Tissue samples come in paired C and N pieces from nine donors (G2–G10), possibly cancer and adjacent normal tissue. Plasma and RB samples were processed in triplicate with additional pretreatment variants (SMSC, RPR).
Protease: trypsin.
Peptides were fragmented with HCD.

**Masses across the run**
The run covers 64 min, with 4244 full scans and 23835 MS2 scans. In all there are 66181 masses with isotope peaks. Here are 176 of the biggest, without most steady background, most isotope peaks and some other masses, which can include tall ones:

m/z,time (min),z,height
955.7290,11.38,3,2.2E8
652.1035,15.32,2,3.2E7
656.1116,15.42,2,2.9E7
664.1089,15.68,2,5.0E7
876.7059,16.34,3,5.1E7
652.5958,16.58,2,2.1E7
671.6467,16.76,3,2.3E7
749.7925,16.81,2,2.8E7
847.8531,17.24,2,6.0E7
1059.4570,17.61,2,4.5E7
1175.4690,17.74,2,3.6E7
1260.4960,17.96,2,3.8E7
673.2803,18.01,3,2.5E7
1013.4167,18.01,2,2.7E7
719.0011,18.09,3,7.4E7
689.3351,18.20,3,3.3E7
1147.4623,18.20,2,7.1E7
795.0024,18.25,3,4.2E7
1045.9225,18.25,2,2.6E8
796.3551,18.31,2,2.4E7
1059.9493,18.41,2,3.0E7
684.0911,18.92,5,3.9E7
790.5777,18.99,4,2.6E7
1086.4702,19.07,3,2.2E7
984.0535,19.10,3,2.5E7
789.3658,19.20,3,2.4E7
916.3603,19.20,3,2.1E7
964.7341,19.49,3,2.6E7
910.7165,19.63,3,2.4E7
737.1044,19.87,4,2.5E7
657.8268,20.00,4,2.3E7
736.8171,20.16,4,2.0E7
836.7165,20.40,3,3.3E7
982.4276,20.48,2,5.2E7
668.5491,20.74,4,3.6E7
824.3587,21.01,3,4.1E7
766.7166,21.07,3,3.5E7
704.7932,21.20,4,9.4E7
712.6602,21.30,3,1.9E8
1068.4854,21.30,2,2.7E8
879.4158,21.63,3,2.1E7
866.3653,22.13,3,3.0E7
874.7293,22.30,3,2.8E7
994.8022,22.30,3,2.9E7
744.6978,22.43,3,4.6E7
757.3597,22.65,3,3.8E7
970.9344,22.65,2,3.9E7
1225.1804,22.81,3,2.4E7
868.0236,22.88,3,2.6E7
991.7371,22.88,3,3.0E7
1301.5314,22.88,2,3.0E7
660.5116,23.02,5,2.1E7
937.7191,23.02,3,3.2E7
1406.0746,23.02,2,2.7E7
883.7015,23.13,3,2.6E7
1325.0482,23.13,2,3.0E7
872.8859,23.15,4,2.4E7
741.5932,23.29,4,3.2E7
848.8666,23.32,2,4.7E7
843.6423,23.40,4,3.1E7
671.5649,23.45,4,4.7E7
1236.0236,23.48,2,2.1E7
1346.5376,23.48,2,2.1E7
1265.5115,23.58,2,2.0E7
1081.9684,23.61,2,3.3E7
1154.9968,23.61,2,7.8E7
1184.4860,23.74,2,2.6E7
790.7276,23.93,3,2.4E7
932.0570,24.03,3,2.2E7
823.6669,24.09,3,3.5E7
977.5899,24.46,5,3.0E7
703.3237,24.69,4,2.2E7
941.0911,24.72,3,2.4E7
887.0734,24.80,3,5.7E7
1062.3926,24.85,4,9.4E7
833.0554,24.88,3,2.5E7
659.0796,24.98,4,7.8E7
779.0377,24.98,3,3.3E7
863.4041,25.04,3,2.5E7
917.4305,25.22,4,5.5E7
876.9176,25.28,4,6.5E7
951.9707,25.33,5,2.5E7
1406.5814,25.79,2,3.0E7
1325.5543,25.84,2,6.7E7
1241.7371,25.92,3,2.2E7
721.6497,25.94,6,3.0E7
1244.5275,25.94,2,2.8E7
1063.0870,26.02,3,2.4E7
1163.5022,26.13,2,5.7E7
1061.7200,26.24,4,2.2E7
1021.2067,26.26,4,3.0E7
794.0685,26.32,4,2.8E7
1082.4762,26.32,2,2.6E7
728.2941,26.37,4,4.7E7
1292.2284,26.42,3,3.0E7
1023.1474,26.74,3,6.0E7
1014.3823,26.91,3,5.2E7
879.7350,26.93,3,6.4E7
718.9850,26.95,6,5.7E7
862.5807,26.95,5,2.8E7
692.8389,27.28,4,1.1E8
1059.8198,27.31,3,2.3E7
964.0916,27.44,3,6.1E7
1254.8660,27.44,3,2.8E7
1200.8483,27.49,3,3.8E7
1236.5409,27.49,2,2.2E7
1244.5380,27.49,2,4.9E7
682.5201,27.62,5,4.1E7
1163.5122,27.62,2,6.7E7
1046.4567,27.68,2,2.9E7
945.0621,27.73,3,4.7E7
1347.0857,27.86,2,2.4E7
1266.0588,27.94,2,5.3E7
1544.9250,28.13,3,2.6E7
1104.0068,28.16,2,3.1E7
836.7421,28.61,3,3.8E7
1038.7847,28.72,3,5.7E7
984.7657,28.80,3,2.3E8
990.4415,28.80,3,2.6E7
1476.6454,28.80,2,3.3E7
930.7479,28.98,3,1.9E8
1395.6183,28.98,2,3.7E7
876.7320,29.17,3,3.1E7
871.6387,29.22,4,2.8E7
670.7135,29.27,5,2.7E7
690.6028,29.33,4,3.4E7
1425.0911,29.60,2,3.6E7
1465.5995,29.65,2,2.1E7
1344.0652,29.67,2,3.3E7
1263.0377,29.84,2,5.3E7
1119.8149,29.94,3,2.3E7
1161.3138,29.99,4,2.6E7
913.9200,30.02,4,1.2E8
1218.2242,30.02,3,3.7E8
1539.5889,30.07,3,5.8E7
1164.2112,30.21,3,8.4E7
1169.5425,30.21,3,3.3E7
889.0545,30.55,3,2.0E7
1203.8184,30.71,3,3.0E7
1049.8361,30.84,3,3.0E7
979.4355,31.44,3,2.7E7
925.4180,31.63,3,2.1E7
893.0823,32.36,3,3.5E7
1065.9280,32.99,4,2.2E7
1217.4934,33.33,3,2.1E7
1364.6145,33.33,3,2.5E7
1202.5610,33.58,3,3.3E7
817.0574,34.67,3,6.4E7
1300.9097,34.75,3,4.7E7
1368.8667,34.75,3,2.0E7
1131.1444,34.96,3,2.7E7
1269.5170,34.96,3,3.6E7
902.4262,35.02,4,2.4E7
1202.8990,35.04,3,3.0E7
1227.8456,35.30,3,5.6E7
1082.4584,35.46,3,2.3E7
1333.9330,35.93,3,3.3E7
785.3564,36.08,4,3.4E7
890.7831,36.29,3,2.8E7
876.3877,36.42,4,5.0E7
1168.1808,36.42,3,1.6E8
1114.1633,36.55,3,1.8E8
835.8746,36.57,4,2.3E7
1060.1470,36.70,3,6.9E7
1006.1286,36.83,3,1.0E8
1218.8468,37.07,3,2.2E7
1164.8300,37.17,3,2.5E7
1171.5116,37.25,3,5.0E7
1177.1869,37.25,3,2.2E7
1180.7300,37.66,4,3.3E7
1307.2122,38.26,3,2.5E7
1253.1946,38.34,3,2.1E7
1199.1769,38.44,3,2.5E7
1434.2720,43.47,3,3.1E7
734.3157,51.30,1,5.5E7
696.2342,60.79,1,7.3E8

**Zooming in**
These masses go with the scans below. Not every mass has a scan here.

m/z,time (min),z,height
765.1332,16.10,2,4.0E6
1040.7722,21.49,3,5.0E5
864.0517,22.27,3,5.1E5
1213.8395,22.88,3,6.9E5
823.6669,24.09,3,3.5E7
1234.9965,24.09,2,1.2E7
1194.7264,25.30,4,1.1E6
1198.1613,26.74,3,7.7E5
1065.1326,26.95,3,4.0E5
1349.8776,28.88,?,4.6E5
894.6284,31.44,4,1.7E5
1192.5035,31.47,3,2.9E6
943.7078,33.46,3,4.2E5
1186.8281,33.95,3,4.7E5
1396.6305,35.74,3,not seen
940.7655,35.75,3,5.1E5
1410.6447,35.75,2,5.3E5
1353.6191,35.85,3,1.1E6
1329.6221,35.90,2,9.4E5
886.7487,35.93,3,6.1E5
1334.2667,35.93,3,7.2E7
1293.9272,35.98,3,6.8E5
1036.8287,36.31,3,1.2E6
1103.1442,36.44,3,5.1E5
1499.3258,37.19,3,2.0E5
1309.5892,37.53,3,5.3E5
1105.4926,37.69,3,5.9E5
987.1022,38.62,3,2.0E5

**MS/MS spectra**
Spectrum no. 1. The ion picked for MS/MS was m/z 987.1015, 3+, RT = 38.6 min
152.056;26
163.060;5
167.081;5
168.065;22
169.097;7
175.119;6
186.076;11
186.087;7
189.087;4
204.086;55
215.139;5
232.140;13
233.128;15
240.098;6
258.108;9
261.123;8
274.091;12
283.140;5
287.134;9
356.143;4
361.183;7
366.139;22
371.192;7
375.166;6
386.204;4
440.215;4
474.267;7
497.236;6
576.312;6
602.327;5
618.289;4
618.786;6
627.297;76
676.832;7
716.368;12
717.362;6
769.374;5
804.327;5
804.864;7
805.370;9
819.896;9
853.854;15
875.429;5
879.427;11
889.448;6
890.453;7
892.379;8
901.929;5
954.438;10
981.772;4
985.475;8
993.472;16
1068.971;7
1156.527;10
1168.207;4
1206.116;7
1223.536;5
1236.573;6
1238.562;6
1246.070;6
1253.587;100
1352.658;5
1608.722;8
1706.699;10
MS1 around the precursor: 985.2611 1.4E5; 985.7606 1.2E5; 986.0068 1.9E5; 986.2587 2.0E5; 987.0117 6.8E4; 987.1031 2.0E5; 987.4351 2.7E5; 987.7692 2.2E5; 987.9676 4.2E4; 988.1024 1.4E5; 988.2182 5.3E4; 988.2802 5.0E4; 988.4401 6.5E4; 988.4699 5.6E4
Peak identities: {"175.119": "y1+ +R", "232.140": "y2+ +G", "361.183": "y3+ +E", "474.267": "y4+ +L", "602.327": "y5+ +Q", "716.368": "y6+ +N", "879.427": "y7+ +Y", "440.215": "y7++", "993.472": "y8+ +N", "497.236": "y8++", "1156.527": "y9+ +Y", "1253.587": "y10+ +P", "627.297": "y10++", "1352.658": "y11+ +V", "676.832": "y11++", "769.374": "y13++ +GQ", "819.896": "y14++ +T", "985.475": "y17++ +PAY", "1068.971": "y18++ +S(+79.97)", "1246.070": "y22++", "189.087": "b2+ +TS", "1706.699": "b16+", "1236.573": "y10-NH3+", "618.289": "y10-H2O++", "618.786": "y10-NH3++", "258.108": "b3-H3PO4+", "371.192": "b4-H3PO4+", "892.379": "b9-H3PO4+", "1223.536": "b12-H3PO4+", "1608.722": "b16-H3PO4+", "954.438": "p-H3PO4+++", "169.097": "PA internal", "186.087": "GQ internal", "233.128": "PY-CO internal", "261.123": "PY internal", "287.134": "TGQ internal", "375.166": "PYN internal", "386.204": "TGQV internal"}
Peptide: TSS(+79.97)ISGPLS(+79.97)PAYTGQVPYNYNQLEGR
Conf.: 55%
Next best: TSSIS(+79.97)GPLS(+79.97)PAYTGQVPYNYNQLEGR (25%); TS(+79.97)SISGPLS(+79.97)PAYTGQVPYNYNQLEGR (5%)
The doubt is over which residue is modified.

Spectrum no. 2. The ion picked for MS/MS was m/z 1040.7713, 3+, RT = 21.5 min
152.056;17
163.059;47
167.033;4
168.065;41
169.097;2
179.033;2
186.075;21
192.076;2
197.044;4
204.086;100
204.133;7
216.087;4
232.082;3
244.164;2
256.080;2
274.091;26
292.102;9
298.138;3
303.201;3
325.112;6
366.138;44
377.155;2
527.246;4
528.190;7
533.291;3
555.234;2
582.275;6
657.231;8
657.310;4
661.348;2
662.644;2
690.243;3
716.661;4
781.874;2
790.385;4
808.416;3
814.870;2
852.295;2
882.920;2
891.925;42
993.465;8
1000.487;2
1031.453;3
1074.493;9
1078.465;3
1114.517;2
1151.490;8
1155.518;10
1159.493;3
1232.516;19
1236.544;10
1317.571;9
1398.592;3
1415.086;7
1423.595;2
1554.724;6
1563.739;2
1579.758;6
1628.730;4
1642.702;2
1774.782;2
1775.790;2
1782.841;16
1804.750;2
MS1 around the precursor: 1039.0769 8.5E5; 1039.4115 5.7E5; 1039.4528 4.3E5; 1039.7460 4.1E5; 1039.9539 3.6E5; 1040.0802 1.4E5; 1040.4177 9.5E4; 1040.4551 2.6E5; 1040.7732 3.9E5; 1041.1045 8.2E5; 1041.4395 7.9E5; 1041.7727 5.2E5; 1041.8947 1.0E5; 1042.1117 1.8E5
Peak identities: {"204.133": "y2+ +GK", "303.201": "y3+ +V", "533.291": "y5+ +TE", "661.348": "y6+ +Q", "808.416": "y7+ +F", "168.065": "oxonium HexNAc-2H2O", "186.075": "oxonium HexNAc-H2O", "204.086": "oxonium HexNAc", "366.138": "oxonium HexHexNAc", "528.190": "oxonium Hex2HexNAc", "662.644": "Y2+++", "716.661": "Y3+++", "790.385": "Y0++", "891.925": "Y1++", "993.465": "Y2++", "1074.493": "Y3++", "1155.518": "Y4++", "1236.544": "Y5++", "1579.758": "Y0+", "1782.841": "Y1+"}
Peptide: LTNNSNQFQTEVGK carrying about 1541 Da of N-glycan of unsettled composition
Conf.: 90%

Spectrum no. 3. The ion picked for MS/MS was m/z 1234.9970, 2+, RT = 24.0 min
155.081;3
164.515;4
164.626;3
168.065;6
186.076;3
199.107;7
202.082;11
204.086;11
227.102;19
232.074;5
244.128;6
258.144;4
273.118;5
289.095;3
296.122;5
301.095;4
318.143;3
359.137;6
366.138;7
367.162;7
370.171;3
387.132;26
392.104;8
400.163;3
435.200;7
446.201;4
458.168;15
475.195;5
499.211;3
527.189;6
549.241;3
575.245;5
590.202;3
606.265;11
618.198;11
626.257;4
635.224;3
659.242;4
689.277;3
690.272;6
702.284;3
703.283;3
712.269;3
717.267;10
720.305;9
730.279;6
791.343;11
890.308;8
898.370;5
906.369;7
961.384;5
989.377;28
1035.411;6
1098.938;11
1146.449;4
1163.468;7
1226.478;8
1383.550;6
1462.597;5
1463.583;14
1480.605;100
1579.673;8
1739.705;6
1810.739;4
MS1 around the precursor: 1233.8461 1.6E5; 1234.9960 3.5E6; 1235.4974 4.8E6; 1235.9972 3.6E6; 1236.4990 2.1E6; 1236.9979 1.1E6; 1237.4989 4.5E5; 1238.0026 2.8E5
Peak identities: {"435.200": "y3+ +C(+57.02)QK", "549.241": "y4+ +N", "606.265": "y5+ +G", "720.305": "y6+ +N", "791.343": "y7+ +A", "906.369": "y8+ +D", "1035.411": "y9+ +E", "1163.468": "y10+ +Q", "1383.550": "y12+ +GY", "1480.605": "y13+ +P", "1579.673": "y14+ +V", "1739.705": "y15+ +C(+57.02)", "1810.739": "y16+ +A", "1098.938": "y19++ +PEC(+57.02)", "202.082": "b3+ +SGG", "273.118": "b4+ +A", "370.171": "b5+ +P", "499.211": "b6+ +E", "659.242": "b7+ +C(+57.02)", "730.279": "b8+ +A", "890.308": "b9+ +C(+57.02)", "989.377": "b10+ +V", "258.144": "y2-NH3+", "703.283": "y6-NH3+", "1146.449": "y10-NH3+", "1462.597": "y13-H2O+", "1463.583": "y13-NH3+", "712.269": "b8-H2O+", "702.284": "a8+", "961.384": "a10+", "1226.478": "p-NH3++", "155.081": "PG internal", "199.107": "PE-CO internal", "227.102": "PE internal", "232.074": "C(+57.02)A internal", "289.095": "C(+57.02)Q internal", "318.143": "PGY internal", "387.132": "PEC(+57.02) internal", "392.104": "C(+57.02)AC(+57.02) internal", "446.201": "PGYQ internal", "458.168": "APEC(+57.02) internal", "575.245": "PGYQE internal", "618.198": "PEC(+57.02)AC(+57.02) internal", "690.272": "PGYQED internal", "717.267": "PEC(+57.02)AC(+57.02)V internal"}
Peptide: SGGAPEC(+57.02)AC(+57.02)VPGYQEDANGNC(+57.02)QK
Conf.: 99%

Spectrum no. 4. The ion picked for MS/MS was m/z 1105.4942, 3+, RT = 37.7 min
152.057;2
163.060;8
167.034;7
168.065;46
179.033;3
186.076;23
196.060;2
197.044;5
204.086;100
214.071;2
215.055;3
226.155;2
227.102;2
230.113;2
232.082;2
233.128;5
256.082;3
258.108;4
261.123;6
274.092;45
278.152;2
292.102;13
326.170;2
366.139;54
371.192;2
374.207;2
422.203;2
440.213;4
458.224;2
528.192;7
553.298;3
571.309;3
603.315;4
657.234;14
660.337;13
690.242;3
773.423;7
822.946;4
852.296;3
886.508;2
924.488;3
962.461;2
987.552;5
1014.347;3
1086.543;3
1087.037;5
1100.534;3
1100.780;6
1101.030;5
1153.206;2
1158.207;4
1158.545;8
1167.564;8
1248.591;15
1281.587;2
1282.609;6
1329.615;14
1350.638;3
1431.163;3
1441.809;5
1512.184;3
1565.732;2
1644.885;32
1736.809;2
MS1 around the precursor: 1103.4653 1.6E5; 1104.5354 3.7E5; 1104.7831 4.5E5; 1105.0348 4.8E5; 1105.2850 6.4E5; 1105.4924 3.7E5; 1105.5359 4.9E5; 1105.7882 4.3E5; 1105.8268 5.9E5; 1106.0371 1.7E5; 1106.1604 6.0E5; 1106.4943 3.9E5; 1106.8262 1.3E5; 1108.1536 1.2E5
Peak identities: {"278.152": "y2+ +MK", "603.315": "y5+ +PLD", "660.337": "y6+ +G", "773.423": "y7+ +I", "886.508": "y8+ +I", "987.552": "y9+ +T", "261.123": "y2-NH3+", "168.065": "oxonium HexNAc-2H2O", "186.076": "oxonium HexNAc-H2O", "204.086": "oxonium HexNAc", "274.092": "oxonium NeuAc-H2O", "292.102": "oxonium NeuAc", "366.139": "oxonium HexHexNAc", "528.192": "oxonium Hex2HexNAc", "657.234": "oxonium HexHexNAcNeuAc", "822.946": "Y1++", "924.488": "Y2++", "1086.543": "Y4++", "1167.564": "Y5++", "1441.809": "Y0+", "1644.885": "Y1+", "326.170": "PLD internal", "1087.037": "Y4++ isotope"}
Peptide: LNN(+1872.65)ITIIGPLDMK
Conf.: 90%

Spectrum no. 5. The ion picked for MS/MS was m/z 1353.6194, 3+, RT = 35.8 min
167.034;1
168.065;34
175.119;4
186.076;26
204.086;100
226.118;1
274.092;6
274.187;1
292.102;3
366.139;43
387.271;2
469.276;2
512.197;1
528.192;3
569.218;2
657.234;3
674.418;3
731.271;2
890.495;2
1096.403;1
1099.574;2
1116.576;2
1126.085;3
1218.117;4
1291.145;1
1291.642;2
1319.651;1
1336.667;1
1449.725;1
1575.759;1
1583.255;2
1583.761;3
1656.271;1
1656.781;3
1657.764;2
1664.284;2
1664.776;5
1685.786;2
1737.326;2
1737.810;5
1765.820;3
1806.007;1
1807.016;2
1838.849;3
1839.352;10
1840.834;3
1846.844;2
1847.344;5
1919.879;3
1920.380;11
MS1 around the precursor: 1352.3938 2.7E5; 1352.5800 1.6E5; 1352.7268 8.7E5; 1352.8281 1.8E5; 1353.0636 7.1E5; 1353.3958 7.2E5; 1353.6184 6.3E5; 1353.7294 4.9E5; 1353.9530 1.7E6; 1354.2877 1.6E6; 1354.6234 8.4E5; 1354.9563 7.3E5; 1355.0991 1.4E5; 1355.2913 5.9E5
Peak identities: {"175.119": "y1+ +R", "274.187": "y2+ +V", "387.271": "y3+ +L", "674.418": "y6+ +STV", "890.495": "y8+ +TD", "1099.574": "b10+", "168.065": "oxonium HexNAc-2H2O", "186.076": "oxonium HexNAc-H2O", "204.086": "oxonium HexNAc", "366.139": "oxonium HexHexNAc", "528.192": "oxonium Hex2HexNAc", "1116.576": "Y0++", "1218.117": "Y1++", "1319.651": "Y2++"}
Peptide: LDAPTNLQFVNETDSTVLVR carrying about 1826 Da of N-glycan of unsettled composition, taking the precursor as the M+1 isotope peak
Conf.: 90%

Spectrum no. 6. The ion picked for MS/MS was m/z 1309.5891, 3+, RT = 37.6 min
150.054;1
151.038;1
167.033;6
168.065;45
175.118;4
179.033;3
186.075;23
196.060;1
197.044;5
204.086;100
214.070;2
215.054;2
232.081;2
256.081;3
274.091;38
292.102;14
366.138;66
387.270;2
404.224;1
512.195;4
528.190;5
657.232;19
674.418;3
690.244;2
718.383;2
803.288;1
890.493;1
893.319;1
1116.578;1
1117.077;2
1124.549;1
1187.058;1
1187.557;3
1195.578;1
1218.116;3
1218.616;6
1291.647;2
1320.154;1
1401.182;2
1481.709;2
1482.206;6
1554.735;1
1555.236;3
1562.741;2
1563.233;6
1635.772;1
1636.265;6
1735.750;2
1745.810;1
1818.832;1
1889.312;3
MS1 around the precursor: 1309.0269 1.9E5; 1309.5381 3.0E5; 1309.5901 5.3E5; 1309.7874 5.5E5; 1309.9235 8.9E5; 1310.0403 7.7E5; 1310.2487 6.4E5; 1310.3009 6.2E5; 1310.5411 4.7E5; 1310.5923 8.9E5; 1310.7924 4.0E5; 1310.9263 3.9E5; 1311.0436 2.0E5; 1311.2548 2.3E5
Peak identities: {"175.118": "y1+ +R", "387.270": "y3+ +LV", "674.418": "y6+ +STV", "890.493": "y8+ +TD", "168.065": "oxonium HexNAc-2H2O", "186.075": "oxonium HexNAc-H2O", "204.086": "oxonium HexNAc", "274.091": "oxonium NeuAc-H2O", "292.102": "oxonium NeuAc", "366.138": "oxonium HexHexNAc", "512.195": "oxonium HexHexNAcFuc", "528.190": "oxonium Hex2HexNAc", "657.232": "oxonium HexHexNAcNeuAc", "1116.578": "Y0++", "1218.116": "Y1++", "1481.709": "Y4++", "1562.741": "Y5++", "1117.077": "Y0++ isotope", "1218.616": "Y1++ isotope", "1482.206": "Y4++ isotope", "1563.233": "Y5++ isotope"}
Peptide: LDAPTNLQFVN(+1694.60)ETDSTVLVR
Conf.: 90%

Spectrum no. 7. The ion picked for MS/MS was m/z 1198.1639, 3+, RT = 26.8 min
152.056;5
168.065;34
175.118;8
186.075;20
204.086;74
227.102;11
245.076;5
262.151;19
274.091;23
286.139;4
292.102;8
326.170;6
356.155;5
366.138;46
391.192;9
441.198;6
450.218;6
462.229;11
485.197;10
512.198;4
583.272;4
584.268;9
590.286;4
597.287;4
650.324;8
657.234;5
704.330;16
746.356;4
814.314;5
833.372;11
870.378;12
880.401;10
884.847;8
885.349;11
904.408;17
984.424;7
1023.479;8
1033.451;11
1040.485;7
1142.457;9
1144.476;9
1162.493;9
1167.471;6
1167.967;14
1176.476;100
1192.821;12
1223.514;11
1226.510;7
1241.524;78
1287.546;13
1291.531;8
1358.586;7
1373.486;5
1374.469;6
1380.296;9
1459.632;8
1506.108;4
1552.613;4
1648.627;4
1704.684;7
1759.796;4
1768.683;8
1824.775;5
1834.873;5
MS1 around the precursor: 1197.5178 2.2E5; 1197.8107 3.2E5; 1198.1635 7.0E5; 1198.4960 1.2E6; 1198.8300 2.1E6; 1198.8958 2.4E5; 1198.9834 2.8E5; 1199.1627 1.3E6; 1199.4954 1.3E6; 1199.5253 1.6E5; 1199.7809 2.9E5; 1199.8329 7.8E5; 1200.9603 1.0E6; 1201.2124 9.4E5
Peak identities: {"175.118": "y1+ +R", "262.151": "y2+ +S", "391.192": "y3+ +E", "462.229": "y4+ +A", "590.286": "y5+ +Q", "704.330": "y6+ +N", "833.372": "y7+ +E", "904.408": "y8+ +A", "1033.451": "y9+ +E", "1162.493": "y10+ +E", "1291.531": "y11+ +E", "1552.613": "y13+ +NM(+15.99)", "1768.683": "y15+ +SE", "884.847": "y15++", "1176.476": "y21++", "583.272": "b5+", "1142.457": "b12+", "1241.524": "b13+ +V", "1824.775": "b19+", "1144.476": "y10-H2O+", "1704.684": "y15-CH4SO+", "1167.471": "y21-H2O++", "1167.967": "y21-NH3++", "1223.514": "b13-H2O+", "227.102": "EP internal", "286.139": "DAV internal", "326.170": "PEV internal", "356.155": "PSGN internal", "441.198": "PEVN(+0.98) internal", "485.197": "PSGNE internal", "584.268": "PSGNEV internal", "885.349": "y15++ isotope"}
Peptide: QEPEVN(+0.98)GGSGDAVPSGNEVSENM(+15.99)EEEAENQAESR
Conf.: 90%

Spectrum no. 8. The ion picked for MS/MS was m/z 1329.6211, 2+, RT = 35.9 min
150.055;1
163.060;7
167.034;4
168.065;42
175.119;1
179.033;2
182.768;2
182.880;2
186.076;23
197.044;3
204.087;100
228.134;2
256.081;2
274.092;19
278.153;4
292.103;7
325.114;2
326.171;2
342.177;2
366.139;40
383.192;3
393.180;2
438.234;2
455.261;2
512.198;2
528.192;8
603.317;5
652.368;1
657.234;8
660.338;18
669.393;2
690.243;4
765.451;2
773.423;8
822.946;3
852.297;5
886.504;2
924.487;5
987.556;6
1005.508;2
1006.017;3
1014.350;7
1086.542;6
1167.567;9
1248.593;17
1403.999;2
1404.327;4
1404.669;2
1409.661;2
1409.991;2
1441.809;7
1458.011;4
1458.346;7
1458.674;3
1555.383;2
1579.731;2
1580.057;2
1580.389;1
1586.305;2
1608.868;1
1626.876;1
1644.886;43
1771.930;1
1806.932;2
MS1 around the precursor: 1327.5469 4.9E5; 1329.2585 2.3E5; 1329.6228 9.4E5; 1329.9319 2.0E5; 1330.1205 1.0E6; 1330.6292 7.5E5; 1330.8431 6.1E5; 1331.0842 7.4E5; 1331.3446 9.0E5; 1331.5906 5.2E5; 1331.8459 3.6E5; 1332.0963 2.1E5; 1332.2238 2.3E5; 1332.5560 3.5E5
Peak identities: {"278.153": "y2+ +MK", "393.180": "y3+ +D", "603.317": "y5+ +PL", "660.338": "y6+ +G", "773.423": "y7+ +I", "886.504": "y8+ +I", "987.556": "y9+ +T", "228.134": "b2+ +LN", "342.177": "b3+ +N", "455.261": "b4+ +I", "669.393": "b6+ +TI", "438.234": "b4-NH3+", "652.368": "b6-NH3+", "765.451": "b7-NH3+", "168.065": "oxonium HexNAc-2H2O", "186.076": "oxonium HexNAc-H2O", "204.087": "oxonium HexNAc", "366.139": "oxonium HexHexNAc", "528.192": "oxonium Hex2HexNAc", "822.946": "Y1++", "924.487": "Y2++", "1005.508": "Y3++", "1086.542": "Y4++", "1167.567": "Y5++", "1441.809": "Y0+", "1644.886": "Y1+", "326.171": "PLD internal", "383.192": "GPLD internal", "1006.017": "Y3++ isotope"}
Peptide: LNNITIIGPLDMK carrying about 1216 Da of N-glycan of unsettled composition
Conf.: 90%

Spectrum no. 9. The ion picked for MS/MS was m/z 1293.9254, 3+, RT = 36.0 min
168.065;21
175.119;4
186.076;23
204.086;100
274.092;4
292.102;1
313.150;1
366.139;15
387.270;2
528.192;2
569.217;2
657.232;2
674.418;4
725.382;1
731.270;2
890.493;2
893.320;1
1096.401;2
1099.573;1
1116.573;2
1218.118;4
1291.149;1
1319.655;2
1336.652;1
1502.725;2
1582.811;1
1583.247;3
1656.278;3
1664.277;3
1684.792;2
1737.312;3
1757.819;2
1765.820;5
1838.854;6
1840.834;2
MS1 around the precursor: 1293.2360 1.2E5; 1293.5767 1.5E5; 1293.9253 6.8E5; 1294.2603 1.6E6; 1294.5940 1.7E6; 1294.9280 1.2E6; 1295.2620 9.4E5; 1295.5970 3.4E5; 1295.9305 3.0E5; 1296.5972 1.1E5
Peak identities: {"175.119": "y1+ +R", "387.270": "y3+ +LV", "674.418": "y6+ +STV", "890.493": "y8+ +TD", "725.382": "b7+", "1099.573": "b10+ +QFV", "168.065": "oxonium HexNAc-2H2O", "186.076": "oxonium HexNAc-H2O", "204.086": "oxonium HexNAc", "366.139": "oxonium HexHexNAc", "528.192": "oxonium Hex2HexNAc", "1218.118": "Y1++", "1291.149": "Y1+Fuc++", "1319.655": "Y2++", "313.150": "PTN internal"}
Peptide: LDAPTNLQFVNETDSTVLVR carrying about 1648 Da of N-glycan of unsettled composition
Conf.: 90%

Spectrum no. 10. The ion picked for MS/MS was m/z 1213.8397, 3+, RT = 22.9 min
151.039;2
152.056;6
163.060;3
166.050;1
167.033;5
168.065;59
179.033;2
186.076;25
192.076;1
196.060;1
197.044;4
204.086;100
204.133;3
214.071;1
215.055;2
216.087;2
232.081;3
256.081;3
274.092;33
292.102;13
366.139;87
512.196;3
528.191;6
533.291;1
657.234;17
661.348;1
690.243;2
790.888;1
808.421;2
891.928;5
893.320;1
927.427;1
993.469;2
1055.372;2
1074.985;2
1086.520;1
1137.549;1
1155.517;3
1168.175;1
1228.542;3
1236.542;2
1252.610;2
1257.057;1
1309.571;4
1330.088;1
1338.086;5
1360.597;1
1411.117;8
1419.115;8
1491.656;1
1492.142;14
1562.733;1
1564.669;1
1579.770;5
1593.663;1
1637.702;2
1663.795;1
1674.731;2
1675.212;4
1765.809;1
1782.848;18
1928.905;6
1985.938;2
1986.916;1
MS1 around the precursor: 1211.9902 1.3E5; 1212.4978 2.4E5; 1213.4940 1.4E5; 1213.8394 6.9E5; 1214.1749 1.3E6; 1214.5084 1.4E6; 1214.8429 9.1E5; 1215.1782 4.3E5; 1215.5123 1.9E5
Peak identities: {"204.133": "y2+ +GK", "533.291": "y5+ +TEV", "661.348": "y6+ +Q", "808.421": "y7+ +F", "1137.549": "y10+ +SNQ", "168.065": "oxonium HexNAc-2H2O", "186.076": "oxonium HexNAc-H2O", "204.086": "oxonium HexNAc", "274.092": "oxonium NeuAc-H2O", "292.102": "oxonium NeuAc", "366.139": "oxonium HexHexNAc", "512.196": "oxonium HexHexNAcFuc", "528.191": "oxonium Hex2HexNAc", "657.234": "oxonium HexHexNAcNeuAc", "891.928": "Y1++", "993.469": "Y2++", "1155.517": "Y4++", "1236.542": "Y5++", "1579.770": "Y0+", "1782.848": "Y1+", "1928.905": "Y1+Fuc+", "1985.938": "Y2+"}
Peptide: LTN(+2059.73)NSNQFQTEVGK
Conf.: 90%

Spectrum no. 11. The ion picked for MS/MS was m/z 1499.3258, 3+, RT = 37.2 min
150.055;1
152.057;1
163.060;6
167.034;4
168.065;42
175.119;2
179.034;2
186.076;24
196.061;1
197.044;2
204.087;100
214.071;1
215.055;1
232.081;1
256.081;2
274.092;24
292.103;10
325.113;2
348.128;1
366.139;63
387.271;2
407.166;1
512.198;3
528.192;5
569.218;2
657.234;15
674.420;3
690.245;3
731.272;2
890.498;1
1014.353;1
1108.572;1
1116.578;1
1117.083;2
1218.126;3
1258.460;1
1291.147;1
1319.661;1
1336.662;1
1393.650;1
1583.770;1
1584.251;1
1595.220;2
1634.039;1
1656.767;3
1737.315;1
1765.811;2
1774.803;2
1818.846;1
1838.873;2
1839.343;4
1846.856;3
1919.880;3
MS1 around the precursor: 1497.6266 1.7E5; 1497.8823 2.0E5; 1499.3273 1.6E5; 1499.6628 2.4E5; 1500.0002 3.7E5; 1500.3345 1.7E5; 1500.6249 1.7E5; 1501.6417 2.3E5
Peak identities: {"175.119": "y1+ +R", "387.271": "y3+ +LV", "674.420": "y6+ +STV", "890.498": "y8+ +TD", "168.065": "oxonium HexNAc-2H2O", "186.076": "oxonium HexNAc-H2O", "204.087": "oxonium HexNAc", "274.092": "oxonium NeuAc-H2O", "292.103": "oxonium NeuAc", "366.139": "oxonium HexHexNAc", "512.198": "oxonium HexHexNAcFuc", "528.192": "oxonium Hex2HexNAc", "657.234": "oxonium HexHexNAcNeuAc", "1116.578": "Y0++", "1218.126": "Y1++", "1291.147": "Y1+Fuc++", "1319.661": "Y2++", "1117.083": "Y0++ isotope"}
Peptide: LDAPTNLQFVN(+2262.81)ETDSTVLVR with an M+1 precursor
Conf.: 90%

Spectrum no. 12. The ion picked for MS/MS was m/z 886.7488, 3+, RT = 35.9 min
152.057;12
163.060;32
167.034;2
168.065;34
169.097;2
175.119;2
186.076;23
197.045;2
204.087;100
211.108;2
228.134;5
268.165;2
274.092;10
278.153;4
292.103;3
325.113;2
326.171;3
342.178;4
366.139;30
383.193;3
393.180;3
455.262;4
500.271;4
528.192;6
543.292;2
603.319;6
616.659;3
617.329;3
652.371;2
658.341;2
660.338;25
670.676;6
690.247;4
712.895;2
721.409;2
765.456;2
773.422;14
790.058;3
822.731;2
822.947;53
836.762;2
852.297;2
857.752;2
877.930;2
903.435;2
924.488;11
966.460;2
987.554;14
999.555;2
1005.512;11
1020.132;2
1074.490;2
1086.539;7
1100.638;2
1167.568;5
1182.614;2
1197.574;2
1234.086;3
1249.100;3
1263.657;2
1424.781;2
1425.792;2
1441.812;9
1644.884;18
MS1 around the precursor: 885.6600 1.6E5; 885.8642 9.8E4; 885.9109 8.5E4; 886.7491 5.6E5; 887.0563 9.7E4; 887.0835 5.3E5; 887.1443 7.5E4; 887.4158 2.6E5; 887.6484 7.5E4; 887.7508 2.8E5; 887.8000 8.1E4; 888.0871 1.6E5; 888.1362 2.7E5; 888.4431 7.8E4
Peak identities: {"278.153": "y2+ +MK", "393.180": "y3+ +D", "603.319": "y5+ +PL", "660.338": "y6+ +G", "773.422": "y7+ +I", "987.554": "y9+ +TI", "1100.638": "y10+ +I", "228.134": "b2+ +LN", "342.178": "b3+ +N", "455.262": "b4+ +I", "211.108": "b2-NH3+", "652.371": "b6-NH3+", "765.456": "b7-NH3+", "168.065": "oxonium HexNAc-2H2O", "186.076": "oxonium HexNAc-H2O", "204.087": "oxonium HexNAc", "366.139": "oxonium HexHexNAc", "528.192": "oxonium Hex2HexNAc", "616.659": "Y2+++", "670.676": "Y3+++", "721.409": "Y0++", "822.947": "Y1++", "924.488": "Y2++", "1005.512": "Y3++", "1086.539": "Y4++", "1167.568": "Y5++", "1441.812": "Y0+", "1644.884": "Y1+", "268.165": "IGP internal", "326.171": "PLD internal", "383.193": "GPLD internal"}
Peptide: LNNITIIGPLDMK, glycosylated (about 1216 Da of glycan, composition uncertain)
Conf.: 90%

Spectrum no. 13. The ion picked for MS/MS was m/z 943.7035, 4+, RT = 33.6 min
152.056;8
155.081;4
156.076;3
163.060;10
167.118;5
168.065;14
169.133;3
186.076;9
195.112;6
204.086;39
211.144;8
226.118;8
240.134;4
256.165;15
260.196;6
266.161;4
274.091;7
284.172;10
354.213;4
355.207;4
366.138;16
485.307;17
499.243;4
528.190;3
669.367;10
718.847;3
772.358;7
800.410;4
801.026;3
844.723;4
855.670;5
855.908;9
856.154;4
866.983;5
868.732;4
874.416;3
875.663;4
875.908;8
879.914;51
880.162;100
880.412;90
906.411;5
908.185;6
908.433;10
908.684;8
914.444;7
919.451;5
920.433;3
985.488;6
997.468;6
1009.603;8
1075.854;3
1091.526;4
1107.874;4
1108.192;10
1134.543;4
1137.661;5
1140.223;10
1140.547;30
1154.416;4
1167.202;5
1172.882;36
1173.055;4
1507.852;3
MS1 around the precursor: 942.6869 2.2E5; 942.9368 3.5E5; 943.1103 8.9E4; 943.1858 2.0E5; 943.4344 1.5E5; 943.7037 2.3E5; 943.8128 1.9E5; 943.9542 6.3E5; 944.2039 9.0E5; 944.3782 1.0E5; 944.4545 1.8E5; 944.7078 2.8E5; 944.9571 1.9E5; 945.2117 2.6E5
Peak identities: {"284.172": "y2+ +HK", "355.207": "y3+ +A", "669.367": "y7+", "800.410": "y8+ +M", "914.444": "y9+ +N", "985.488": "y10+ +A", "1108.192": "y30+++", "1140.547": "y31+++ +P", "1172.882": "y32+++ +P", "879.914": "y32++++", "908.185": "y33++++ +I", "256.165": "b3+ +AAI", "266.161": "y2-H2O+", "880.162": "y32++++ isotope", "880.412": "y32++++ 2nd isotope", "908.433": "y33++++ isotope", "908.684": "y33++++ 2nd isotope"}
Peptide: AAIPPPVYEEQDRPRS(+79.97)PTGPSNSFLANMGGTVAHK
Conf.: 40%
Next best: AAIPPPVY(+79.97)EEQDRPRSPTGPSNSFLANMGGTVAHK (15%); AAIPPPVYEEQDRPRSPTGPSNS(+79.97)FLANMGGTVAHK (15%); AAIPPPVYEEQDRPRSPTGPS(+79.97)NSFLANMGGTVAHK (10%); something unlisted (20%)
The doubt is over which residue is modified.

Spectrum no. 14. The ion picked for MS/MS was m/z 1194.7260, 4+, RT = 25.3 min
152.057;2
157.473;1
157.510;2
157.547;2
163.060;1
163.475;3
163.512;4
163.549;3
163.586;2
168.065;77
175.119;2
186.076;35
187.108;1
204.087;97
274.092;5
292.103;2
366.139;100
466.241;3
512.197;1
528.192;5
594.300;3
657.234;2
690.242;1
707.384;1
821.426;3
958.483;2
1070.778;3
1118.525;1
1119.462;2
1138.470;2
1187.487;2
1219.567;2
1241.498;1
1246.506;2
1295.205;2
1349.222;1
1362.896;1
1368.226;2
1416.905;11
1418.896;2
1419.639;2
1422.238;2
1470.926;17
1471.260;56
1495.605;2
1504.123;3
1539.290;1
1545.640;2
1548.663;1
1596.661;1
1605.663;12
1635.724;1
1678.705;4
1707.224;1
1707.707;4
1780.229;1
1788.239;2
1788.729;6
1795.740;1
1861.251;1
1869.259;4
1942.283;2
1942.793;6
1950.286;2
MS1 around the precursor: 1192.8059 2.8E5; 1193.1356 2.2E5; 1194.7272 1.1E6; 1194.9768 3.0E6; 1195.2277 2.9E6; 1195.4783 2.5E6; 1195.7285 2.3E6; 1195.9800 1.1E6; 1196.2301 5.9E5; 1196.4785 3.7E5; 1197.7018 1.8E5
Peak identities: {"175.119": "y1+ +R", "466.241": "y4+ +GSF", "594.300": "y5+ +Q", "707.384": "y6+ +I", "821.426": "y7+ +N", "958.483": "y8+ +H", "1118.525": "y9+ +C(+57.02)", "1219.567": "y10+ +T", "1419.639": "y12+ +AE", "1548.663": "y13+ +E", "1635.724": "y14+ +S", "1795.740": "y15+ +C(+57.02)", "690.242": "b6+", "187.108": "a2+", "168.065": "oxonium HexNAc-2H2O", "186.076": "oxonium HexNAc-H2O", "204.087": "oxonium HexNAc", "366.139": "oxonium HexHexNAc", "512.197": "oxonium HexHexNAcFuc", "528.192": "oxonium Hex2HexNAc", "1070.778": "Y1+++", "1119.462": "Y1+Fuc+++", "1138.470": "Y2+++", "1246.506": "Y4+++", "1504.123": "Y0++", "1605.663": "Y1++", "1678.705": "Y1+Fuc++", "1707.224": "Y2++", "1780.229": "Y2+Fuc++", "1788.239": "Y3++", "1869.259": "Y4++", "1950.286": "Y5++", "1788.729": "Y3++ isotope"}
Peptide: DVDEC(+57.02)ALGTHNC(+57.02)SEAETC(+57.02)HNIQGSFR plus an N-glycan near 1769 Da; its composition is open
Conf.: 90%

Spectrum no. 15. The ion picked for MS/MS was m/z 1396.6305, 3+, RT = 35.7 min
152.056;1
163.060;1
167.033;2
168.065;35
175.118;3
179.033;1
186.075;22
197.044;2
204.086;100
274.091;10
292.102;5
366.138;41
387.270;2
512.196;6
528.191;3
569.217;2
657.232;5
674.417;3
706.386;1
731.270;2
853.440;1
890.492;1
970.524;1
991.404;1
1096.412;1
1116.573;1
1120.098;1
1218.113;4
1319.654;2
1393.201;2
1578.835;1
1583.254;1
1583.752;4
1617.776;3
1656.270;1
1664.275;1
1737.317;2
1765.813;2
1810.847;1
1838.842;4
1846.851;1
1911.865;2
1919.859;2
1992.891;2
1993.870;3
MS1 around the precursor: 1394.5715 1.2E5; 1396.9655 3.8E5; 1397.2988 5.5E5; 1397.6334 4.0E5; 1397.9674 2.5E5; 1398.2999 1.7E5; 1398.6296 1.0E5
Peak identities: {"175.118": "y1+ +R", "387.270": "y3+ +LV", "674.417": "y6+ +STV", "890.492": "y8+ +TD", "853.440": "b8+", "168.065": "oxonium HexNAc-2H2O", "186.075": "oxonium HexNAc-H2O", "204.086": "oxonium HexNAc", "366.138": "oxonium HexHexNAc", "512.196": "oxonium HexHexNAcFuc", "528.191": "oxonium Hex2HexNAc", "1218.113": "Y1++", "1319.654": "Y2++"}
Peptide: LDAPTNLQFVNETDSTVLVR with an N-glycan of about 1956 Da, composition not settled
Conf.: 90%

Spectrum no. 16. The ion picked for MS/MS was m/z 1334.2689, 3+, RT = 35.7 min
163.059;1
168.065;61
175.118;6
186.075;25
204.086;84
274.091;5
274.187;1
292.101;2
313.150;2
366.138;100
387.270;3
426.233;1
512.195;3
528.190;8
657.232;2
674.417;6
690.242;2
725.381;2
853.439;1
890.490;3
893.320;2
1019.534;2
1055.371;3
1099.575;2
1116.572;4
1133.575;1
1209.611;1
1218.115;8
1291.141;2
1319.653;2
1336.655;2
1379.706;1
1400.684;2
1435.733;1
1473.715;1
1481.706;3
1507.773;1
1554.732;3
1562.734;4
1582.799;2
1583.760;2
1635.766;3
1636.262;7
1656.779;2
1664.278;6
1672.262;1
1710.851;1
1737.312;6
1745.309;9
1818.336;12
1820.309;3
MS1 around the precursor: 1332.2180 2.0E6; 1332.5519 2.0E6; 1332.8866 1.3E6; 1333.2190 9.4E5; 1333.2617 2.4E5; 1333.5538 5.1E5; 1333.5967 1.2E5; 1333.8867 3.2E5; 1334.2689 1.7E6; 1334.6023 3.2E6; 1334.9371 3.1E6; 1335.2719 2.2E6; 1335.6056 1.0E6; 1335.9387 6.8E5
Peak identities: {"175.118": "y1+ +R", "274.187": "y2+ +V", "387.270": "y3+ +L", "674.417": "y6+ +STV", "890.490": "y8+ +TD", "1019.534": "y9+ +E", "1133.575": "y10+ +N", "1379.706": "y12+ +FV", "1507.773": "y13+ +Q", "725.381": "b7+", "853.439": "b8+ +Q", "1099.575": "b10+ +FV", "168.065": "oxonium HexNAc-2H2O", "186.075": "oxonium HexNAc-H2O", "204.086": "oxonium HexNAc", "366.138": "oxonium HexHexNAc", "512.195": "oxonium HexHexNAcFuc", "528.190": "oxonium Hex2HexNAc", "1218.115": "Y1++", "1291.141": "Y1+Fuc++", "1319.653": "Y2++", "1400.684": "Y3++", "1481.706": "Y4++", "1562.734": "Y5++", "313.150": "PTN internal", "426.233": "PTNL internal"}
Peptide: LDAPTNLQFVNETDSTVLVR carrying about 1769 Da of N-glycan of unsettled composition
Conf.: 90%

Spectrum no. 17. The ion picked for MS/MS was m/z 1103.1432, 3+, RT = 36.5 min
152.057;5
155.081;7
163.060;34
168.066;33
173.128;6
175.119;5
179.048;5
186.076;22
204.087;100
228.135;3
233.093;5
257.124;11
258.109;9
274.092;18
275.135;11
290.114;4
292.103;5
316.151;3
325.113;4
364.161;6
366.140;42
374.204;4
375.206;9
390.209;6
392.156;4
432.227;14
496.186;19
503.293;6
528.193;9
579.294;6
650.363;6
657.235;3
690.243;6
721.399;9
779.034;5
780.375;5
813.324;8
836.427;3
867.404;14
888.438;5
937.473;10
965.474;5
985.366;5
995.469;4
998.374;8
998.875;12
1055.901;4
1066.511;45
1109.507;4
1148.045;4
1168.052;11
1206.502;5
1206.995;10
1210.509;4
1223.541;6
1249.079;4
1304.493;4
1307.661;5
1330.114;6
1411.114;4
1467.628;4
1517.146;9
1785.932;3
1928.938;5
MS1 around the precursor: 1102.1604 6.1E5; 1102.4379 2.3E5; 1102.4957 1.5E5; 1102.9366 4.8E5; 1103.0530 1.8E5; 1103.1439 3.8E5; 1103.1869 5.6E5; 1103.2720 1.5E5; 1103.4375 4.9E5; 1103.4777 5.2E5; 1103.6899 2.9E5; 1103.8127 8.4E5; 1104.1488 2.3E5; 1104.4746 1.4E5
Peak identities: {"275.135": "y2+ +QQ", "374.204": "y3+ +V", "888.438": "y8+", "998.875": "b17++", "1055.901": "b18++ +N", "1210.509": "b21++ +PVI", "1467.628": "b26++", "1517.146": "b27++ +V", "257.124": "y2-H2O+", "258.109": "y2-NH3+"}
Peptide: GNSYQMMDHLDC(+57.02)ATNEENPVISGEQIVQQ
Conf.: 60%
Next best: something unlisted (40%)

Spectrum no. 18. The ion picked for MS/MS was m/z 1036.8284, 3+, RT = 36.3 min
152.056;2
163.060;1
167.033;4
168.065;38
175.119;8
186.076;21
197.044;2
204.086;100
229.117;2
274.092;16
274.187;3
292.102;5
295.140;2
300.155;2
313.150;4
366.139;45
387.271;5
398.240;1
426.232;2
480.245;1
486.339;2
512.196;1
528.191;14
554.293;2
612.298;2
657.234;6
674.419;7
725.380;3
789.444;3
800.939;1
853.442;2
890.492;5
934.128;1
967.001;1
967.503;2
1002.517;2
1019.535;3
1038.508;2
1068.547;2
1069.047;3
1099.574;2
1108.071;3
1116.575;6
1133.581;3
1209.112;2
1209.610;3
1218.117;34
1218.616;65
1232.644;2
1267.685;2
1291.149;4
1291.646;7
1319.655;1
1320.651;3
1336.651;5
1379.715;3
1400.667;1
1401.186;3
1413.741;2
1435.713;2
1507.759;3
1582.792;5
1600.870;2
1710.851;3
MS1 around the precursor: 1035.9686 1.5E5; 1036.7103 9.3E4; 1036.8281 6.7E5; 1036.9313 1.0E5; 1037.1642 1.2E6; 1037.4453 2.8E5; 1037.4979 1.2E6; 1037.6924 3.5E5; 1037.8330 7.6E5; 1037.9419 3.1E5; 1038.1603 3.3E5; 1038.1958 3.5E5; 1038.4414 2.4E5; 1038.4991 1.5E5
Peak identities: {"175.119": "y1+ +R", "274.187": "y2+ +V", "387.271": "y3+ +L", "486.339": "y4+ +V", "674.419": "y6+ +ST", "789.444": "y7+ +D", "890.492": "y8+ +T", "1019.535": "y9+ +E", "1133.581": "y10+ +N", "1232.644": "y11+ +V", "1379.715": "y12+ +F", "1507.759": "y13+ +Q", "967.001": "y17++", "1002.517": "y18++ +A", "229.117": "b2+ +LD", "300.155": "b3+ +A", "612.298": "b6+ +PTN", "725.380": "b7+ +L", "853.442": "b8+ +Q", "1099.574": "b10+ +FV", "480.245": "b5-H2O+", "168.065": "oxonium HexNAc-2H2O", "186.076": "oxonium HexNAc-H2O", "204.086": "oxonium HexNAc", "366.139": "oxonium HexHexNAc", "512.196": "oxonium HexHexNAcFuc", "528.191": "oxonium Hex2HexNAc", "934.128": "Y3+++", "1218.117": "Y1++", "1291.149": "Y1+Fuc++", "1319.655": "Y2++", "295.140": "PTN-H2O internal", "313.150": "PTN internal", "426.232": "PTNL internal", "554.293": "PTNLQ internal", "967.503": "y17++ isotope", "1218.616": "Y1++ isotope", "1291.646": "Y1+Fuc++ isotope"}
Peptide: LDAPTNLQFVNETDSTVLVR, glycosylated (about 876 Da of glycan, composition uncertain)
Conf.: 90%

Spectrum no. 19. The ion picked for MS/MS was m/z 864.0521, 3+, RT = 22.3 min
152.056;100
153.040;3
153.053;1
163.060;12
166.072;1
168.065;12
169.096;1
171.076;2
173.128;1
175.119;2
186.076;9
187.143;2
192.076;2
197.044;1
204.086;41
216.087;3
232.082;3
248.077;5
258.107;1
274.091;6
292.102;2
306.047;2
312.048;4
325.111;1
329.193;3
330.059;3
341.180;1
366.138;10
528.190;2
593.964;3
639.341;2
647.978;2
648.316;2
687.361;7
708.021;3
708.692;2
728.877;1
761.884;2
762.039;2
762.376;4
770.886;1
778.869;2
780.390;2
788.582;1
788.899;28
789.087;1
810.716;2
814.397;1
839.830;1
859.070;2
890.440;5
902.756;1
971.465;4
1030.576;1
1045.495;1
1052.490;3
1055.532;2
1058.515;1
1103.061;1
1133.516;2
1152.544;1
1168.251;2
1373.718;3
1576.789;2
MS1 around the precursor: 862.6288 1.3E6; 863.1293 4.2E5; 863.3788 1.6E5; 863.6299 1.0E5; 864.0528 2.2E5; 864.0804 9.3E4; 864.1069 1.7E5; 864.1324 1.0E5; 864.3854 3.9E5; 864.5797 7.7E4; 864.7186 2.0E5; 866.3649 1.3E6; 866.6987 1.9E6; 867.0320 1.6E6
Peak identities: none
Peptide: unidentified

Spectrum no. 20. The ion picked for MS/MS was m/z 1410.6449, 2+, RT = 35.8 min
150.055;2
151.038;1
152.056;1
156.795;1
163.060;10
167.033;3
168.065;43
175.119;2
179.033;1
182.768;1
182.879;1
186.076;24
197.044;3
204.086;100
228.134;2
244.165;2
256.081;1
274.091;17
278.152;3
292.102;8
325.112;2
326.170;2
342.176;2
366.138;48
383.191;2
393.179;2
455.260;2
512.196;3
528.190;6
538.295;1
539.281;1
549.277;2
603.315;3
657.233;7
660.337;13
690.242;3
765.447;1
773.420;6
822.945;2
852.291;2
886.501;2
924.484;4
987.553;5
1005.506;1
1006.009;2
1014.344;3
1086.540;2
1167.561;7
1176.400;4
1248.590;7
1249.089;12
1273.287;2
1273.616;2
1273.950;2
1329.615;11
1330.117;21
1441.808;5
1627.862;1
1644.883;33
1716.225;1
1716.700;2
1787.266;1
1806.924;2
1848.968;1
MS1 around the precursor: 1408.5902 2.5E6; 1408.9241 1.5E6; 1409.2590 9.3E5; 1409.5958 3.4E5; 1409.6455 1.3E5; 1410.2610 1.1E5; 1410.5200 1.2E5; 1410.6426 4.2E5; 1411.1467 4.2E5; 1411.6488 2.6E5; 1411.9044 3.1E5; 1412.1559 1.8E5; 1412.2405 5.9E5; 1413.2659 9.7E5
Peak identities: {"278.152": "y2+ +MK", "393.179": "y3+ +D", "603.315": "y5+ +PL", "660.337": "y6+ +G", "773.420": "y7+ +I", "886.501": "y8+ +I", "987.553": "y9+ +T", "228.134": "b2+ +LN", "342.176": "b3+ +N", "455.260": "b4+ +I", "538.295": "b5-H2O+", "539.281": "b5-NH3+", "765.447": "b7-NH3+", "168.065": "oxonium HexNAc-2H2O", "186.076": "oxonium HexNAc-H2O", "204.086": "oxonium HexNAc", "366.138": "oxonium HexHexNAc", "528.190": "oxonium Hex2HexNAc", "822.945": "Y1++", "924.484": "Y2++", "1005.506": "Y3++", "1086.540": "Y4++", "1167.561": "Y5++", "1441.808": "Y0+", "1644.883": "Y1+", "326.170": "PLD internal", "383.191": "GPLD internal", "1006.009": "Y3++ isotope"}
Peptide: LNNITIIGPLDMK, glycosylated (about 1378 Da of glycan, composition uncertain)
Conf.: 90%

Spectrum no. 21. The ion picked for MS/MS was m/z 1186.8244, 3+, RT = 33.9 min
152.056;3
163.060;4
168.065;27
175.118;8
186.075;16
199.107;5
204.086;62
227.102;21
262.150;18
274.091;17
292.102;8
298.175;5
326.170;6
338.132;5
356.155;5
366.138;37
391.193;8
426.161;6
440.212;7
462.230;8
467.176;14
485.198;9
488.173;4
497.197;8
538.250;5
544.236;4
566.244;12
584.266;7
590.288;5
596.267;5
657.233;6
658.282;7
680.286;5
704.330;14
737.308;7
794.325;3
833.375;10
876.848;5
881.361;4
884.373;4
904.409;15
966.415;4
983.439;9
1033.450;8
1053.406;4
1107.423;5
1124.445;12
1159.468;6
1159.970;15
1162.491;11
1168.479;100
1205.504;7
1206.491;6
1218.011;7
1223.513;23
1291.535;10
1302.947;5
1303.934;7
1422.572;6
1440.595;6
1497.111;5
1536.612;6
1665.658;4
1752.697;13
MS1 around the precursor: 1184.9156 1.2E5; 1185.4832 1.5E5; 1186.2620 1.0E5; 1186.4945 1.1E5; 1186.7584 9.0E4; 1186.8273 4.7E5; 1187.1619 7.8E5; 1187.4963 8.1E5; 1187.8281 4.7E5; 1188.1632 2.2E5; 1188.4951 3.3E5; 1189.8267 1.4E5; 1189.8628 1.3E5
Compared with scan 7, this peptide measures about 34.02 Da lighter. Shared peaks include scan 7's y4+, y5+, y6+, y7+, y8+, y9+, y10+ and y11+.
Peak identities: {"175.118": "y1+ +R", "262.150": "y2+ +S", "391.193": "y3+ +E", "462.230": "y4+ +A", "590.288": "y5+ +Q", "704.330": "y6+ +N", "833.375": "y7+ +E", "904.409": "y8+ +A", "1033.450": "y9+ +E", "1162.491": "y10+ +E", "1291.535": "y11+ +E", "1422.572": "y12+ +M", "1536.612": "y13+ +N", "1665.658": "y14+ +E", "1752.697": "y15+ +S", "876.848": "y15++", "1168.479": "y21++", "1218.011": "y22++ +V", "1497.111": "y29++", "338.132": "b3+ +(-17.03)-QEP", "467.176": "b4+ +E", "566.244": "b5+ +V", "680.286": "b6+ +N", "737.308": "b7+ +G", "794.325": "b8+ +G", "881.361": "b9+ +S", "1053.406": "b11+ +GD", "1124.445": "b12+ +A", "1223.513": "b13+ +V", "1159.468": "y21-H2O++", "1159.970": "y21-NH3++", "1107.423": "b12-NH3+", "1205.504": "b13-H2O+", "1206.491": "b13-NH3+", "538.250": "a5+", "199.107": "EP-CO internal", "227.102": "EP internal", "326.170": "PEV internal", "356.155": "PSGN internal", "440.212": "PEVN internal", "485.198": "PSGNE internal", "584.266": "PSGNEV internal"}
Peptide: (-17.03)-QEPEVNGGSGDAVPSGNEVSENMEEEAENQAESR
Conf.: 99%

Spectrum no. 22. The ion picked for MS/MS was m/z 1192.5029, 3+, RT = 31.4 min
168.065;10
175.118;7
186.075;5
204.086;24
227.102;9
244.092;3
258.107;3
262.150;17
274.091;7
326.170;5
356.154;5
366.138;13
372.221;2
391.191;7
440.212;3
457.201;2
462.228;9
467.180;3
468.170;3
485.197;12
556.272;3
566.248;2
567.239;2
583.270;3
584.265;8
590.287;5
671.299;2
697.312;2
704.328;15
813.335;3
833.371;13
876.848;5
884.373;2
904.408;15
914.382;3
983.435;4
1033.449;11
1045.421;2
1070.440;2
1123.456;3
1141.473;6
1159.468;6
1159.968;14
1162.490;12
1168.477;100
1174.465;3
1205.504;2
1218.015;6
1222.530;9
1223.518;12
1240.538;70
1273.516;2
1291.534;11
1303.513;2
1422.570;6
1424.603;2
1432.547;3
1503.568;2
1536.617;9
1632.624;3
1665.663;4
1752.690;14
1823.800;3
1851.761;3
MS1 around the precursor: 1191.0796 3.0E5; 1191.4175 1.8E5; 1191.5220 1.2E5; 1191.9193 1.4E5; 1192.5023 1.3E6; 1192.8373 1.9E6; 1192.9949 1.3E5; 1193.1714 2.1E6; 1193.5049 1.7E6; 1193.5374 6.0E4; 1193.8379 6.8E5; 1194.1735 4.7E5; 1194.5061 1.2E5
Relative to scan 21, the neutral mass is about 17.04 Da heavier. Shared peaks include scan 21's y11+, y12+, y13+, y14+, y15+, y15++, y21++ and y22++. Shifted by that mass: that scan's b5+ to 583.270, b6+ to 697.312, b11+ to 1070.440, b12+ to 1141.473, b13+ to 1240.538.
Peak identities: {"175.118": "y1+ +R", "262.150": "y2+ +S", "391.191": "y3+ +E", "462.228": "y4+ +A", "590.287": "y5+ +Q", "704.328": "y6+ +N", "833.371": "y7+ +E", "904.408": "y8+ +A", "1033.449": "y9+ +E", "1162.490": "y10+ +E", "1291.534": "y11+ +E", "1422.570": "y12+ +M", "1536.617": "y13+ +N", "1665.663": "y14+ +E", "1752.690": "y15+ +S", "876.848": "y15++", "1851.761": "y16+ +V", "1168.477": "y21++", "1218.015": "y22++ +V", "258.107": "b2+ +QE", "583.270": "b5+ +PEV", "697.312": "b6+ +N", "1070.440": "b11+", "1141.473": "b12+ +A", "1240.538": "b13+ +V", "1823.800": "b19+", "1273.516": "y11-H2O+", "1159.468": "y21-H2O++", "1159.968": "y21-NH3++", "467.180": "b4-NH3+", "566.248": "b5-NH3+", "1123.456": "b12-H2O+", "1222.530": "b13-H2O+", "1223.518": "b13-NH3+", "227.102": "EP internal", "244.092": "NE internal", "326.170": "PEV internal", "356.154": "PSGN internal", "440.212": "PEVN internal", "485.197": "PSGNE internal", "584.265": "PSGNEV internal"}
Peptide: QEPEVNGGSGDAVPSGNEVSENMEEEAENQAESR
Conf.: 99%

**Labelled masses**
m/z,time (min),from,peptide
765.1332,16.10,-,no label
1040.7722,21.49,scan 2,LTNNSNQFQTEVGK plus an N-glycan near 1541 Da; its composition is open
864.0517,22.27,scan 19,no label
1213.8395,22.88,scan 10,LTN(+2059.73)NSNQFQTEVGK
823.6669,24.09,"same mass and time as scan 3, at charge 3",SGGAPEC(+57.02)AC(+57.02)VPGYQEDANGNC(+57.02)QK
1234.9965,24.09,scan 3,SGGAPEC(+57.02)AC(+57.02)VPGYQEDANGNC(+57.02)QK
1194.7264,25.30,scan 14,"DVDEC(+57.02)ALGTHNC(+57.02)SEAETC(+57.02)HNIQGSFR, glycosylated (about 1769 Da of glycan, composition uncertain)"
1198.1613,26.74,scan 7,QEPEVN(+0.98)GGSGDAVPSGNEVSENM(+15.99)EEEAENQAESR
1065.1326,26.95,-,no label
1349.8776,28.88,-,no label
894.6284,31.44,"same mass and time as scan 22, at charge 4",QEPEVNGGSGDAVPSGNEVSENMEEEAENQAESR
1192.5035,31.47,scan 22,QEPEVNGGSGDAVPSGNEVSENMEEEAENQAESR
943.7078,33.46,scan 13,AAIPPPVYEEQDRPRS(+79.97)PTGPSNSFLANMGGTVAHK (only a guess)
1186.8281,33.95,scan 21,(-17.03)-QEPEVNGGSGDAVPSGNEVSENMEEEAENQAESR
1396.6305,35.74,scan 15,LDAPTNLQFVNETDSTVLVR plus an N-glycan near 1956 Da; its composition is open
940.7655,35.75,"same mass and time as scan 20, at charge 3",LNNITIIGPLDMK plus an N-glycan near 1378 Da; its composition is open
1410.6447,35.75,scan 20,"LNNITIIGPLDMK, glycosylated (about 1378 Da of glycan, composition uncertain)"
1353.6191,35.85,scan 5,"LDAPTNLQFVNETDSTVLVR plus an N-glycan near 1826 Da; its composition is open, taking the precursor as the M+1 isotope peak"
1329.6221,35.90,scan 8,"LNNITIIGPLDMK with an N-glycan of about 1216 Da, composition not settled"
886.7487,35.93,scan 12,LNNITIIGPLDMK plus an N-glycan near 1216 Da; its composition is open
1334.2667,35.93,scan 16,"LDAPTNLQFVNETDSTVLVR with an N-glycan of about 1769 Da, composition not settled"
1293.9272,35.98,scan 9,"LDAPTNLQFVNETDSTVLVR, glycosylated (about 1648 Da of glycan, composition uncertain)"
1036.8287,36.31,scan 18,LDAPTNLQFVNETDSTVLVR plus an N-glycan near 876 Da; its composition is open
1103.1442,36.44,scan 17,GNSYQMMDHLDC(+57.02)ATNEENPVISGEQIVQQ (uncertain)
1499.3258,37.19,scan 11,LDAPTNLQFVN(+2262.81)ETDSTVLVR with an M+1 precursor
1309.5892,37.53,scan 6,LDAPTNLQFVN(+1694.60)ETDSTVLVR
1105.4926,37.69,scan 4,LNN(+1872.65)ITIIGPLDMK
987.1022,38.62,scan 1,TSS(+79.97)ISGPLS(+79.97)PAYTGQVPYNYNQLEGR (site uncertain)